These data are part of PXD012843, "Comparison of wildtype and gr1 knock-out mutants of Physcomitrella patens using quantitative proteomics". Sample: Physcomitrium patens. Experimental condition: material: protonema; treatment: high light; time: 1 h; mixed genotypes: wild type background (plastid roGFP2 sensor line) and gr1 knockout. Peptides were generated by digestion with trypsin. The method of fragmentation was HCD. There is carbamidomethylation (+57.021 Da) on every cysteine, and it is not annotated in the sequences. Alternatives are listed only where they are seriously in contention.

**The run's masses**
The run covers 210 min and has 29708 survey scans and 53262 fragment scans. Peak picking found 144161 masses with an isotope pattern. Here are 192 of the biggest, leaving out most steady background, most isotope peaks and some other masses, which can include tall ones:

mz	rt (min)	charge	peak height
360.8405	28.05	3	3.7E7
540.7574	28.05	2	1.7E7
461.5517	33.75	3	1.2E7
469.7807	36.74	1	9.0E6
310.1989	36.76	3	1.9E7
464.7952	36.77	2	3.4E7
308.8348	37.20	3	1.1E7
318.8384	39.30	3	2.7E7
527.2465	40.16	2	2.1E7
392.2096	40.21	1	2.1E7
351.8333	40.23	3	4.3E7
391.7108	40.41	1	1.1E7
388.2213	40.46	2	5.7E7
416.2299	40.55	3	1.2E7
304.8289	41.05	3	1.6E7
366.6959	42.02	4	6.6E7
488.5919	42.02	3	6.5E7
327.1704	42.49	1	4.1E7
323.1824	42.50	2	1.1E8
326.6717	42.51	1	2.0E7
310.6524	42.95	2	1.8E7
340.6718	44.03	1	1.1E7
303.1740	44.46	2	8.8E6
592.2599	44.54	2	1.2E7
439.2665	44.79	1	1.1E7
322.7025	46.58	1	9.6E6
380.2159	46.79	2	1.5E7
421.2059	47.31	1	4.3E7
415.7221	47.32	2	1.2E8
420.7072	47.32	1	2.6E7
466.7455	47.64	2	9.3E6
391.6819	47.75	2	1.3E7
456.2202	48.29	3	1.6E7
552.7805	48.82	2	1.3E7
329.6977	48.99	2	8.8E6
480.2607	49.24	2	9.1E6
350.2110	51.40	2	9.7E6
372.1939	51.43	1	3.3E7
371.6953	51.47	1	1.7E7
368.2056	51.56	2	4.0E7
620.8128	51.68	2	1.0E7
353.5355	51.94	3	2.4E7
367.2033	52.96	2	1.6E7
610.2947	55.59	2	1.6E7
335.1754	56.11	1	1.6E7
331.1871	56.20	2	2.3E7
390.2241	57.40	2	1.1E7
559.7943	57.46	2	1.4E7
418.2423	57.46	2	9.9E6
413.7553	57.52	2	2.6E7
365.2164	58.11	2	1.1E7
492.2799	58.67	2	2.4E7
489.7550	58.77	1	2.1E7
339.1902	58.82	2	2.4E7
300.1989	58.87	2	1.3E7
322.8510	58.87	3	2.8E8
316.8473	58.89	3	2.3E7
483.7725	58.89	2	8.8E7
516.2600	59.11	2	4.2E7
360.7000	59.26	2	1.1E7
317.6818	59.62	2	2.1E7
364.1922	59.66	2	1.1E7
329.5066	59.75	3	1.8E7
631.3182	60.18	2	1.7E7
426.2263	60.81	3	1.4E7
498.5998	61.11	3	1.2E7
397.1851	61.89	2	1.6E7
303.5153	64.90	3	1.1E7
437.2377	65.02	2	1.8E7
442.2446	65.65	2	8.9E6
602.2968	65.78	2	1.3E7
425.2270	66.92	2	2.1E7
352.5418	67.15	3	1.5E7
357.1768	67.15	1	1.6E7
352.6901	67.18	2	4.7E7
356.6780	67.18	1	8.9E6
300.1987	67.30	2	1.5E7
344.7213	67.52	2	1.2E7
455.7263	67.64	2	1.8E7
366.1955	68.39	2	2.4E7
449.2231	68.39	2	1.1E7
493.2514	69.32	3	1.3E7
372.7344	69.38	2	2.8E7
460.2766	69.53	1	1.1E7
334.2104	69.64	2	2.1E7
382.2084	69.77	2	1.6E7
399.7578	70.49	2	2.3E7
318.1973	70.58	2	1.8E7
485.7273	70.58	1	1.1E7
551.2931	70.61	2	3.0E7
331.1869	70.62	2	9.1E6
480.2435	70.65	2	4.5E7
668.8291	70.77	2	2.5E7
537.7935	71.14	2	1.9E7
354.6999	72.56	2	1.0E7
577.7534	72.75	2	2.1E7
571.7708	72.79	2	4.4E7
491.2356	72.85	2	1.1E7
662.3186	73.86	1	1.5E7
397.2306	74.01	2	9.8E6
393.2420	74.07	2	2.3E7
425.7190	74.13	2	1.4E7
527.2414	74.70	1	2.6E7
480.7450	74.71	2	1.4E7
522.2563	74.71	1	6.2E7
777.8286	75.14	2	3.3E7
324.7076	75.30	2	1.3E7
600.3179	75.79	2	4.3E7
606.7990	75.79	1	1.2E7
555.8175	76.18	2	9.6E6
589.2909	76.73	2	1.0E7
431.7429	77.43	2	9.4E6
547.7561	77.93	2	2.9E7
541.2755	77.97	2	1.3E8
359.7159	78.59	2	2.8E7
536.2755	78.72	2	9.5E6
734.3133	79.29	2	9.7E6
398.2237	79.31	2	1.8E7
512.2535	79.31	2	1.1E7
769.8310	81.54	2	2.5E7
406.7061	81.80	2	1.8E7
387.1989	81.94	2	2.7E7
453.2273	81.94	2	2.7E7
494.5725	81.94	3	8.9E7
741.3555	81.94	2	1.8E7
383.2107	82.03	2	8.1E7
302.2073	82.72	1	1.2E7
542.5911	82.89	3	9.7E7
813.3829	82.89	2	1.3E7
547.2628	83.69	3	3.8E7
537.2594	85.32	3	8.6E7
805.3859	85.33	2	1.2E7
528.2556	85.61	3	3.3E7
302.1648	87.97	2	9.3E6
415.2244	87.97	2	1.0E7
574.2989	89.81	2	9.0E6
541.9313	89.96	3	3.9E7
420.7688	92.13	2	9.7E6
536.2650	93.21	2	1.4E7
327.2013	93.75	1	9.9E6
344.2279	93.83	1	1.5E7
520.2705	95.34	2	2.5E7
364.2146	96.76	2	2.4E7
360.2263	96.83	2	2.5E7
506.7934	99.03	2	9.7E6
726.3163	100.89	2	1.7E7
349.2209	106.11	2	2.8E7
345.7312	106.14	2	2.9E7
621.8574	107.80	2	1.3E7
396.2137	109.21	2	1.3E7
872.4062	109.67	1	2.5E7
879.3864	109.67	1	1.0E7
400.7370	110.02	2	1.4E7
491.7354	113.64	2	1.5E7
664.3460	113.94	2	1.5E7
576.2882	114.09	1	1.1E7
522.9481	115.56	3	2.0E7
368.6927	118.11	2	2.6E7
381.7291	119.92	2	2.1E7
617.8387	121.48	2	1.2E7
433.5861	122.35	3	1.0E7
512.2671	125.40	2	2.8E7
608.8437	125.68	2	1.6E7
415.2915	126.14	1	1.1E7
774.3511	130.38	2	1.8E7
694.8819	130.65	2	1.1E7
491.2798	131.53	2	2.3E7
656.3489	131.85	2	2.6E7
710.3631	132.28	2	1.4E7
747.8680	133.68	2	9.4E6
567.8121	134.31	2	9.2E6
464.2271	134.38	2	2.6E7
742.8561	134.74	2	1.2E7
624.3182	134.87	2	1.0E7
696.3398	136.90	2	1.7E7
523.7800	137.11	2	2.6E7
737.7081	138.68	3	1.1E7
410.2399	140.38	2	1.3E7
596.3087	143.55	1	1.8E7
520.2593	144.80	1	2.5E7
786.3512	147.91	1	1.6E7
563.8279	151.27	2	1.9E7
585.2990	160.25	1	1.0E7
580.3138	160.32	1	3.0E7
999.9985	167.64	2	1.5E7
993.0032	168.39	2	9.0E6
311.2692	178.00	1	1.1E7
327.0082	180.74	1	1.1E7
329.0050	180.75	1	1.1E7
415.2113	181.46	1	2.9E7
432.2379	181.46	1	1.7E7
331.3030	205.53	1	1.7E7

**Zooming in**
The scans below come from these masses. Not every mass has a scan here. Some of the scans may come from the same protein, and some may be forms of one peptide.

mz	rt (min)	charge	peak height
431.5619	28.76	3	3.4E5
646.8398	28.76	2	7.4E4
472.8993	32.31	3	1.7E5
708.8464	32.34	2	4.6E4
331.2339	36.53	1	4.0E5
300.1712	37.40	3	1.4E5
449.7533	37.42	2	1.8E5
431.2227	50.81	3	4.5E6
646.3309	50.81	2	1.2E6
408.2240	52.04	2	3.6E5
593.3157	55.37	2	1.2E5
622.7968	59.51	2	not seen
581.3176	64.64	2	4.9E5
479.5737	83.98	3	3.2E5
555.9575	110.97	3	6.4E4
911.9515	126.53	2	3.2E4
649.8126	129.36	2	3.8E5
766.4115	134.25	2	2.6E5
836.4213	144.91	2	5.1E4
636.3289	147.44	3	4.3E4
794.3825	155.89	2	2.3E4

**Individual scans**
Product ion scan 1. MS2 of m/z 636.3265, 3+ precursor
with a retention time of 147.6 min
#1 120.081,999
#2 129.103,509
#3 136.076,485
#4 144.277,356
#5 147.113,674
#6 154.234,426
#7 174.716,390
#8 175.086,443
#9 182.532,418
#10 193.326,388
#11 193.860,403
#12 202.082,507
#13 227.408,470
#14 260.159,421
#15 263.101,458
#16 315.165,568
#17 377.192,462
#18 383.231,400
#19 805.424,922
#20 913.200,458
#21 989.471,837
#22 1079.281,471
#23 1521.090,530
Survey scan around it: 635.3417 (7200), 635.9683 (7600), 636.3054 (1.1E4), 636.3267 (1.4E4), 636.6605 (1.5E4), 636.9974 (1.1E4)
Rank 1: not identified

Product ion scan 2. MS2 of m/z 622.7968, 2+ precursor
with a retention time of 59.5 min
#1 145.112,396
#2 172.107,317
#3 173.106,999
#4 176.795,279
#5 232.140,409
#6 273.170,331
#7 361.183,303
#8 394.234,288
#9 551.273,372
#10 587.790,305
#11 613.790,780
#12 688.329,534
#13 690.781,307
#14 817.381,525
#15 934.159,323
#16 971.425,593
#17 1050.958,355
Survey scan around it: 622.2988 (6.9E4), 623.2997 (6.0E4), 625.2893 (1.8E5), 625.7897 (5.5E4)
Rank 1: QADLENAAAEGR
Posterior probability: 0.90
Also possible: none
Labelled peaks:
mz,ion
172.107,a2
232.140,y2
361.183,y3
613.790,precursor-H2O++
688.329,y7
817.381,y8

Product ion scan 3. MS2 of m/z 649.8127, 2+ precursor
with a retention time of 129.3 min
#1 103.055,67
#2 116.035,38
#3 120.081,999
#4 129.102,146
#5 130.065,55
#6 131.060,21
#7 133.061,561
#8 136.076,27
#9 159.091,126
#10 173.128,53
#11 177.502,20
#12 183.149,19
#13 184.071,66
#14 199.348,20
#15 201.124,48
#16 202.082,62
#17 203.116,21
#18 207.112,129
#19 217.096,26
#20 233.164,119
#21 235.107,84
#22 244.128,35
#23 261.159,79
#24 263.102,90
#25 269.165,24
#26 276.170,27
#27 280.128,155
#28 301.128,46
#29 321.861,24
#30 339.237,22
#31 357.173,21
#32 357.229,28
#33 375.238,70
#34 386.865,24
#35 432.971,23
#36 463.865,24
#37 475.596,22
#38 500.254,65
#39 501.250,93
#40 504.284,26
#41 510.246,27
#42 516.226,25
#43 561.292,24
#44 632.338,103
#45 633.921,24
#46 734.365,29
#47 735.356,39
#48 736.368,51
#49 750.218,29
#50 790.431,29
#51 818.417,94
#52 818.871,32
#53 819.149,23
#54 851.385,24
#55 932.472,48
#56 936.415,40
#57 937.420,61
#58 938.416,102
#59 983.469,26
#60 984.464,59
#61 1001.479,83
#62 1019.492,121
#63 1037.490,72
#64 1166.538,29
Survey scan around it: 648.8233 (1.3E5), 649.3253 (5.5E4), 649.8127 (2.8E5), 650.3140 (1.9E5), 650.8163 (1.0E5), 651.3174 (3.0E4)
Rank 1: KFVEGAWNSFN
Posterior probability: 0.99
Also possible: none
Labelled peaks:
mz,ion
116.035,y1-NH3
120.081,immonium F
133.061,y1
159.091,immonium W
184.071,int(NS-H2O)
202.082,int(NS)
207.112,int(SF-CO)
217.096,int(SF-H2O)
235.107,int(SF)
263.102,y2-NH3
276.170,b2
280.128,y2
301.128,int(WN)
357.173,int(VEGA)
357.229,b3-H2O
375.238,b3
504.284,b4
510.246,b9++
632.338,b6
818.417,b7
1001.479,b9-H2O
1019.492,b9

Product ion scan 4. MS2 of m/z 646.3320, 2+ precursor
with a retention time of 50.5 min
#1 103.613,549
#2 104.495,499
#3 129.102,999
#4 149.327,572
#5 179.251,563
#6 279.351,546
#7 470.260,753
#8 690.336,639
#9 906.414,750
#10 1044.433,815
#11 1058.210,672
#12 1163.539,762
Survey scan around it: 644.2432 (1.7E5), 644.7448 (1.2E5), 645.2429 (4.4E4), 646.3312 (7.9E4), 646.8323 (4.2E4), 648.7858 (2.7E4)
Rank 1: KGSISEYGPPEK
Posterior probability: 0.90
Also possible: none
Labelled peaks:
mz,ion
129.102,y1-H2O
470.260,y4
690.336,y6
906.414,y8
1163.539,y11

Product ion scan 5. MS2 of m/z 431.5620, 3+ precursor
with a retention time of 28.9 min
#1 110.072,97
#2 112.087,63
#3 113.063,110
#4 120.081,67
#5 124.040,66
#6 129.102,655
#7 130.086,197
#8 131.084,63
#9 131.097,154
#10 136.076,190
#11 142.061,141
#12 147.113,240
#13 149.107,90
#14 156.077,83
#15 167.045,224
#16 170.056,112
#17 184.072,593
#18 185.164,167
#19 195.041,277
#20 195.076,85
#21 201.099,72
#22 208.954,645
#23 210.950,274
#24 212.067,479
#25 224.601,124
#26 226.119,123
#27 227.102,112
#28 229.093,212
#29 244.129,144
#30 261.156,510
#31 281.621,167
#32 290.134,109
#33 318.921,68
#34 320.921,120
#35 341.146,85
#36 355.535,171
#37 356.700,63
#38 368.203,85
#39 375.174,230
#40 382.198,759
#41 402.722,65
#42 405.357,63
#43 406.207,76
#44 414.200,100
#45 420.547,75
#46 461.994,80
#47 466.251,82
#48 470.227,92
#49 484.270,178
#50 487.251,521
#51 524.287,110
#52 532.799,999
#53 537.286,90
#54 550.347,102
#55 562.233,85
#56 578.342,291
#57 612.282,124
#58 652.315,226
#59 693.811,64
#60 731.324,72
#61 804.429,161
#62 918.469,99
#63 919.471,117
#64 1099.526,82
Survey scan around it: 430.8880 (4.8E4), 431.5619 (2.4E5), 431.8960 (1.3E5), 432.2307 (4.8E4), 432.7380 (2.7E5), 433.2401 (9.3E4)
Rank 1: NNPNRPIPENK
Posterior probability: 0.99
Also possible: none
Labelled peaks:
mz,ion
112.087,immonium R-NH3
129.102,y1-H2O
130.086,y1-NH3
131.084,y2++
147.113,y1
201.099,a2
212.067,b2-NH3
229.093,b2
244.129,y4++
261.156,y2
290.134,b5-NH3++
341.146,int(PEN)
355.535,y9+++
368.203,int(PNR)
470.227,y4-NH3
484.270,y8++
487.251,y4
524.287,y9-NH3++
532.799,y9++
578.342,int(PNRPI)

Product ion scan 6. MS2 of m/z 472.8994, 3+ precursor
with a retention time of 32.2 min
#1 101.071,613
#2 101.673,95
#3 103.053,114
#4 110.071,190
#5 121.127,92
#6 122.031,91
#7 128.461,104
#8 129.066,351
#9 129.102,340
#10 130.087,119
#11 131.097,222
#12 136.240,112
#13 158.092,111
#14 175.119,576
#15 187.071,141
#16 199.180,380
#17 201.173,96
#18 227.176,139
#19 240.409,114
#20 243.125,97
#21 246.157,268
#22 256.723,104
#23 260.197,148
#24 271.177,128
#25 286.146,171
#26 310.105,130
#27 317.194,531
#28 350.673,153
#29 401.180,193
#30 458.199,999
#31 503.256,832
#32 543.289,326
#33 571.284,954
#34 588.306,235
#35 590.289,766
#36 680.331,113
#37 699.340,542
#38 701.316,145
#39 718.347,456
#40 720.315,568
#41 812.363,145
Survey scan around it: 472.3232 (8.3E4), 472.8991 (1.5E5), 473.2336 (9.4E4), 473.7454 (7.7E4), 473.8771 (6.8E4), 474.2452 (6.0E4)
Rank 1: REDGLQQSGEAAR
Posterior probability: 0.99
Also possible: none
Labelled peaks:
mz,ion
101.071,immonium Q
158.092,y1-NH3
175.119,y1
187.071,int(GE)
243.125,y5-H2O++
246.157,y2
286.146,b2
317.194,y3
350.673,y7-H2O++
401.180,b3
458.199,b4
503.256,y5
543.289,a5
571.284,b5
590.289,y6
699.340,b6
701.316,y7-NH3
718.347,y7

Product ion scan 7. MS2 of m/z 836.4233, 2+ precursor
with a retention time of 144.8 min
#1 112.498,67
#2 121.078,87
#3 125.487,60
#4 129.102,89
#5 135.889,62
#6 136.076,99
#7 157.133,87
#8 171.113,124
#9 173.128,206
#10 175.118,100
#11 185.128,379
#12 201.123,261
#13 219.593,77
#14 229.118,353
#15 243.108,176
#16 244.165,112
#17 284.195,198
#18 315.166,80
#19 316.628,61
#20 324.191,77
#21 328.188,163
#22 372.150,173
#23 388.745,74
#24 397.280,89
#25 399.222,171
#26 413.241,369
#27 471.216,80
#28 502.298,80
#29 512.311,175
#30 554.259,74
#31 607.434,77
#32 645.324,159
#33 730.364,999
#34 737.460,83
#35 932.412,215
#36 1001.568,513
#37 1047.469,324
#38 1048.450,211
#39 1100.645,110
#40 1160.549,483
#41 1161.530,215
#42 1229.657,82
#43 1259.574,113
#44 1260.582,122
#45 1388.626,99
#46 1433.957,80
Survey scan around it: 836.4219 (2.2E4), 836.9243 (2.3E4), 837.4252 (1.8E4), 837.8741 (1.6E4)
Rank 1: LAVEVLDSDPGQSWR
Posterior probability: 0.99
Also possible: none
Labelled peaks:
mz,ion
157.133,a2
171.113,int(AV)
175.118,y1
185.128,b2
201.123,int(VE-CO)
229.118,int(VE)
284.195,b3
328.188,int(VEV)
399.222,int(AVEV)
413.241,b4
512.311,b5
730.364,y6
932.412,y8
1047.469,y9
1160.549,y10
1388.626,y12

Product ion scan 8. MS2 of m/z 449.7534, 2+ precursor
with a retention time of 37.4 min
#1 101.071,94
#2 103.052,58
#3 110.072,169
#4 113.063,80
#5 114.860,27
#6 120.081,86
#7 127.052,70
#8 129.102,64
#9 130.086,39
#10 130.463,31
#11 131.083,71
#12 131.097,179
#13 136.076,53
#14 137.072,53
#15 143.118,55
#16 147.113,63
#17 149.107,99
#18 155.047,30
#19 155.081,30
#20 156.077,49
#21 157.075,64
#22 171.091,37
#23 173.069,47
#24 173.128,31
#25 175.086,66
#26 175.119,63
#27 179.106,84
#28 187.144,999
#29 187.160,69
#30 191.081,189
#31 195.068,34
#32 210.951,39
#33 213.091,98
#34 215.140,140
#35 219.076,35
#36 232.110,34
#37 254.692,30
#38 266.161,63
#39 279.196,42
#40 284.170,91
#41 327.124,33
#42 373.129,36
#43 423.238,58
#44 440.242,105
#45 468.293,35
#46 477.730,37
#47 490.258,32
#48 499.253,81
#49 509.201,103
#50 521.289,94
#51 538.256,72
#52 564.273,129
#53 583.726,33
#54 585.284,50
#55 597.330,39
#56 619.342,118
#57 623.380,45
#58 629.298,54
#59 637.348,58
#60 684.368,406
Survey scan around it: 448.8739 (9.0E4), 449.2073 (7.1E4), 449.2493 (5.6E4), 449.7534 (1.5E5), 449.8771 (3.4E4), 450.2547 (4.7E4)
Rank 1: TISEALHK
Posterior probability: 0.98
Also possible: none
Labelled peaks:
mz,ion
110.072,immonium H
129.102,y1-H2O
130.086,y1-NH3
147.113,y1
187.144,a2
215.140,b2
266.161,y2-H2O
284.170,y2
468.293,y4
597.330,y5
684.368,y6

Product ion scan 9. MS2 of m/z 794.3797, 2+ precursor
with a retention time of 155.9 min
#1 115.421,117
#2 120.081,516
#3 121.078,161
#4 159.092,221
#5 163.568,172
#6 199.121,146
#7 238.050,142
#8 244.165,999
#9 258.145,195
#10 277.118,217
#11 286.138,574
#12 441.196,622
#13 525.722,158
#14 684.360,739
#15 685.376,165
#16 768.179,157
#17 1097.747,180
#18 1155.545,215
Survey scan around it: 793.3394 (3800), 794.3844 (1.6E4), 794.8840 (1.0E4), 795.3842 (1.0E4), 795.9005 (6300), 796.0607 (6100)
Rank 1: DGLFEENVPDLDPK
Posterior probability: 0.90
Also possible: none
Labelled peaks:
mz,ion
120.081,immonium F
244.165,y2
258.145,a3
277.118,int(FE)
286.138,b3
441.196,int(PDLD)
684.360,y6
1155.545,y10

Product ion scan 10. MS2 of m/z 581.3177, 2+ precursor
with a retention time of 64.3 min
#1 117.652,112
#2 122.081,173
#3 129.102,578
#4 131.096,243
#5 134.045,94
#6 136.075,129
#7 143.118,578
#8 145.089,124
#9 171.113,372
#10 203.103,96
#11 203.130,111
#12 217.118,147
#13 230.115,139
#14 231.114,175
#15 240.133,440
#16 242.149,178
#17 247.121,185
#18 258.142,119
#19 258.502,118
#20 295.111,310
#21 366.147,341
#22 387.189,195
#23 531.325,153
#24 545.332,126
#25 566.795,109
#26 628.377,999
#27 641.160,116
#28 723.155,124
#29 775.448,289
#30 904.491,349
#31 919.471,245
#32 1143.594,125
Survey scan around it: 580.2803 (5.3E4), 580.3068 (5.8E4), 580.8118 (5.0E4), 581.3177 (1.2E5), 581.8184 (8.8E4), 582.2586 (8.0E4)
Rank 1: EKEFPGTVVR
Posterior probability: 0.90
Also possible: none
Labelled peaks:
mz,ion
240.133,b2-H2O
258.142,b2
387.189,b3
531.325,y5
628.377,y6
775.448,y7
904.491,y8

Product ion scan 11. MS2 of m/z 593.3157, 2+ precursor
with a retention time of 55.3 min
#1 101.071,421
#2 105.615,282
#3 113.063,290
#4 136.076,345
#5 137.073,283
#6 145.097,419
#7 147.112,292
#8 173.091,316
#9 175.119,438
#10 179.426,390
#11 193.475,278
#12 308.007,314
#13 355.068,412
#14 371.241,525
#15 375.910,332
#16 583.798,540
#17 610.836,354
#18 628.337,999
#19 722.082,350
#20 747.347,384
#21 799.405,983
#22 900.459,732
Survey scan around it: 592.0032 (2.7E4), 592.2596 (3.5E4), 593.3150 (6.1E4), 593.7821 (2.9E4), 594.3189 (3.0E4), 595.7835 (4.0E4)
Rank 1: ATLTGNQEPVR
Posterior probability: 0.99
Also possible: none
Labelled peaks:
mz,ion
101.071,immonium Q
145.097,a2
173.091,b2
175.119,y1
371.241,y3
628.337,y5
799.405,y7
900.459,y8

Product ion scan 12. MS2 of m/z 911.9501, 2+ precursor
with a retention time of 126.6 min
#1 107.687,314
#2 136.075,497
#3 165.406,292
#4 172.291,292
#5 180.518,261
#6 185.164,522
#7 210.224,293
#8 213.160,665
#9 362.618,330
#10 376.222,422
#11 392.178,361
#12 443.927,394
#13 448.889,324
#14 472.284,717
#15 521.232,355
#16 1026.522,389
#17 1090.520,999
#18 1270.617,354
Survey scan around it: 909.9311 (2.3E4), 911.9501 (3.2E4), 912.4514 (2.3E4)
Rank 1: IVYLDEPTTGM[+15.9949]DPVTR
Posterior probability: 0.90
Also possible: none
Labelled peaks:
mz,ion
136.075,immonium Y
185.164,a2
213.160,b2
376.222,b3
472.284,y4
1026.522,y10-CH4SO
1090.520,y10

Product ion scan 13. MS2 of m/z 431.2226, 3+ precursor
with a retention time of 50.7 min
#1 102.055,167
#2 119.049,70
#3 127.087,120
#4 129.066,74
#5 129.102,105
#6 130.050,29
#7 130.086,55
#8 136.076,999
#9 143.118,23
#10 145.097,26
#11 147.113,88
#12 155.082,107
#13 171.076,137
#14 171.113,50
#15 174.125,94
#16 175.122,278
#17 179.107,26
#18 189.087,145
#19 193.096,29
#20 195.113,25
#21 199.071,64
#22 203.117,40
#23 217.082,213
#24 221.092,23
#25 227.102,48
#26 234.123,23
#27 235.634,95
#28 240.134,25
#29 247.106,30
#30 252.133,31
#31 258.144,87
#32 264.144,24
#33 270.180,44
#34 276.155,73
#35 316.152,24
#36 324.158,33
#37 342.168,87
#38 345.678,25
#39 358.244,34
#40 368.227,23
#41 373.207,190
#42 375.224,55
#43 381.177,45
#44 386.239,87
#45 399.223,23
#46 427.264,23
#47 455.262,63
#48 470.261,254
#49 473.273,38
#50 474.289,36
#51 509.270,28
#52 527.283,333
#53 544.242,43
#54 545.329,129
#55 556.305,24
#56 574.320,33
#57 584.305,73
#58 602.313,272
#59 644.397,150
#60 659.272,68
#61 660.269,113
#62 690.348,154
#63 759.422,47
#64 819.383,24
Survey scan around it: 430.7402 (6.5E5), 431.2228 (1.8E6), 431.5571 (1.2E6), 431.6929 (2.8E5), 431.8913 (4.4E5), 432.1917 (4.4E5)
Rank 1: KGSISEYGPPEK
Posterior probability: 0.99
Also possible: none
Labelled peaks:
mz,ion
102.055,immonium E
127.087,int(GP-CO)
129.102,y1-H2O
130.086,y1-NH3
136.076,immonium Y
147.113,y1
155.082,int(GP)
193.096,int(YG-CO)
195.113,int(PP)
221.092,int(YG)
227.102,int(PE)
235.634,y4++
252.133,int(GPP)
258.144,y2-H2O
264.144,y5++
276.155,y2
324.158,int(PPE)
345.678,y6++
358.244,a4
368.227,b4-H2O
373.207,y3
381.177,int(GPPE)
386.239,b4
455.262,b5-H2O
470.261,y4
473.273,b5
509.270,y5-H2O
527.283,y5
574.320,a6
584.305,b6-H2O
602.313,b6
690.348,y6
819.383,y7
Likely interfering peptide: TDVAVVEK (2+), giving b2 217.082, b3 316.152, y3 375.224, y4 474.289, y5 545.329, y6 644.397, y7 759.422

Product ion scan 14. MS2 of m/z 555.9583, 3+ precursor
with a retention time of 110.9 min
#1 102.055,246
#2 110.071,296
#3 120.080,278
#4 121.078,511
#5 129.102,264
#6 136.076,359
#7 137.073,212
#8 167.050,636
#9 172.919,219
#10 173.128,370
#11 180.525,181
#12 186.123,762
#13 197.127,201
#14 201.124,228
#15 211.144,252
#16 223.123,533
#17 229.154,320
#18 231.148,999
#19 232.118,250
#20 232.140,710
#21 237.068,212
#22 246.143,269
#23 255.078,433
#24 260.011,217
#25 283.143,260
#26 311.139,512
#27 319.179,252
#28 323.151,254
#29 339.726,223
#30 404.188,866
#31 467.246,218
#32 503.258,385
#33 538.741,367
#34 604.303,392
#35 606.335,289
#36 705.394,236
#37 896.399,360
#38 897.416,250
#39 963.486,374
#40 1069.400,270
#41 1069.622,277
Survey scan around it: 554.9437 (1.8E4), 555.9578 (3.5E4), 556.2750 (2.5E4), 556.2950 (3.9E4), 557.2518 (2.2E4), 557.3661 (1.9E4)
Rank 1: LGHANLVEEVTVGN[+0.9840]GR
Posterior probability: 0.90
Also possible: none
Labelled peaks:
mz,ion
102.055,immonium E
110.071,immonium H
232.140,y2
404.188,y4
503.258,y5
604.303,y6
606.335,b6
963.486,b9

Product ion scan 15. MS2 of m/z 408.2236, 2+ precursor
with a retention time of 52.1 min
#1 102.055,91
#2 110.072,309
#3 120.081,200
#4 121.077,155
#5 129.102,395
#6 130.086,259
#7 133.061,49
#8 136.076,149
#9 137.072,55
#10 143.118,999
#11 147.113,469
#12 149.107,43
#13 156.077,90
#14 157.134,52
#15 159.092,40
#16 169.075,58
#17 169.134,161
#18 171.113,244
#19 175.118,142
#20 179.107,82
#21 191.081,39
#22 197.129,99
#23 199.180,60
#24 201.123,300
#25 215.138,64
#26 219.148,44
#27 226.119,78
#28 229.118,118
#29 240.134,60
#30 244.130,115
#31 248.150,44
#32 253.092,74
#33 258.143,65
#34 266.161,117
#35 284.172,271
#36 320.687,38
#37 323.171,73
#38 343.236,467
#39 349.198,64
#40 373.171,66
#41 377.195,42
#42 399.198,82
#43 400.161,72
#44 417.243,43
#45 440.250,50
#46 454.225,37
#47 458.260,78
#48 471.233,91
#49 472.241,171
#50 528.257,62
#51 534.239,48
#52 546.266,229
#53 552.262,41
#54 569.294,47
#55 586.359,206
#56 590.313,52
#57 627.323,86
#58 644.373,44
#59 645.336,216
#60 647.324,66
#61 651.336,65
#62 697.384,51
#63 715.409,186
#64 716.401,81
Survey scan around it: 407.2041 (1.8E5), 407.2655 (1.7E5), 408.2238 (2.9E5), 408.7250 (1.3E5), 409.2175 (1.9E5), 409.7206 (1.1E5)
Rank 1: GLVFDHK
Posterior probability: 0.99
Also possible: none
Labelled peaks:
mz,ion
110.072,immonium H
120.081,immonium F
129.102,y1-H2O
130.086,y1-NH3
143.118,a2
147.113,y1
171.113,b2
253.092,int(DH)
266.161,y2-H2O
284.172,y2
323.171,y5++
399.198,y3
400.161,int(FDH)
528.257,y4-H2O
546.266,y4
627.323,y5-H2O
645.336,y5

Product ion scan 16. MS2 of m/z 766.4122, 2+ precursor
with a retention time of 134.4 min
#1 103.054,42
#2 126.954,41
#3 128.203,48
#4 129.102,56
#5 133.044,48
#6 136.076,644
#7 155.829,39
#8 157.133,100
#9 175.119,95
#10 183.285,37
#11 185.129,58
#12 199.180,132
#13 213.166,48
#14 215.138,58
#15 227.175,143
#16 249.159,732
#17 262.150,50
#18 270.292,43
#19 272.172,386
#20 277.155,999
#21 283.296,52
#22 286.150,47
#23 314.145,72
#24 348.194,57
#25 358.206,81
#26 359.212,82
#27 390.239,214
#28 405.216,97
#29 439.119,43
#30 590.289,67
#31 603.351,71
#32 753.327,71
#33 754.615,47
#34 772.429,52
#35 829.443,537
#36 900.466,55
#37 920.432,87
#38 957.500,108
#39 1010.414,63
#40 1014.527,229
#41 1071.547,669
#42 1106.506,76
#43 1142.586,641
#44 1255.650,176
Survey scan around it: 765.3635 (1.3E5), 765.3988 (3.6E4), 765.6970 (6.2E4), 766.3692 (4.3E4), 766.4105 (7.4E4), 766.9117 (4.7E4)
Rank 1: YLIAGGGAPEIEVSR
Posterior probability: 0.99
Also possible: none
Labelled peaks:
mz,ion
136.076,immonium Y
157.133,int(IA-CO)
175.119,y1
185.129,int(IA)
199.180,int(LI-CO)
227.175,int(LI)
249.159,a2
262.150,y2
277.155,b2
390.239,b3
603.351,y5
829.443,y7
900.466,y8
957.500,y9
1014.527,y10
1071.547,y11
1142.586,y12
1255.650,y13

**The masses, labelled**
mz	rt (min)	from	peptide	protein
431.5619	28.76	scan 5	NNPNRPIPENK	ABC transporter domain-containing protein (A9T1J1)
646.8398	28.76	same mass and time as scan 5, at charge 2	NNPNRPIPENK	ABC transporter domain-containing protein (A9T1J1)
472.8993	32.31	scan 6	REDGLQQSGEAAR	ABC transporter domain-containing protein (A9T1J1)
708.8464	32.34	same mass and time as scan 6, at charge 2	REDGLQQSGEAAR	ABC transporter domain-containing protein (A9T1J1)
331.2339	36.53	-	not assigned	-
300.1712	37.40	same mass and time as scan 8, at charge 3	TISEALHK	T-complex protein 1 subunit delta (A9T431)
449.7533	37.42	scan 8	TISEALHK	T-complex protein 1 subunit delta (A9T431)
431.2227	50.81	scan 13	KGSISEYGPPEK	23 kDa subunit of oxygen evolving system of photosystem II (A0A2K1JUF3)
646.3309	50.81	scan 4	KGSISEYGPPEK	23 kDa subunit of oxygen evolving system of photosystem II (A0A2K1JUF3)
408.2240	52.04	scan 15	GLVFDHK	T-complex protein 1 subunit delta (A9T431)
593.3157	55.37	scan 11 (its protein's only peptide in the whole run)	ATLTGNQEPVR	Uncharacterized protein (A0A2K1JT75) (rests on one peptide)
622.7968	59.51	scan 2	QADLENAAAEGR	ABC transporter domain-containing protein (A9T1J1)
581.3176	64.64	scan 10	EKEFPGTVVR	23 kDa subunit of oxygen evolving system of photosystem II (A0A2K1JUF3)
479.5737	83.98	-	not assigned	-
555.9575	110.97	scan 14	LGHANLVEEVTVGN[+0.9840]GR	T-complex protein 1 subunit delta (A9T431)
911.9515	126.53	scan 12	IVYLDEPTTGM[+15.9949]DPVTR	ABC transporter domain-containing protein (A9T1J1)
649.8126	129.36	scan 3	KFVEGAWNSFN	23 kDa subunit of oxygen evolving system of photosystem II (A0A2K1JUF3)
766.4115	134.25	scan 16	YLIAGGGAPEIEVSR	T-complex protein 1 subunit delta (A9T431)
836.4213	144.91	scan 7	LAVEVLDSDPGQSWR	ABC transporter domain-containing protein (A9T1J1)
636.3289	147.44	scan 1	not assigned	-
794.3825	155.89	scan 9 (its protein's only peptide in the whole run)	DGLFEENVPDLDPK	Ubiquitin-like domain-containing protein (A0A7I4FPB8) (rests on one peptide)

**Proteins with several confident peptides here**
- Scans 2, 5, 6, 7 and 12: 5 peptides of ABC transporter domain-containing protein (LOC112291235, A9T1J1). These scans cover residues 127-137, 697-712, 778-790, 866-877 and 935-949 of its 962 residues.
- Scans 3, 4, 10 and 13: 3 peptides of 23 kDa subunit of oxygen evolving system of photosystem II (LOC112288622, A0A2K1JUF3). These scans cover residues 123-132, 152-163 and 258-268 of its 270 residues.
- Scans 8, 14, 15 and 16: 4 peptides of T-complex protein 1 subunit delta (LOC112275283, A9T431). These scans cover residues 121-128, 215-221, 347-362 and 410-424 of its 529 residues.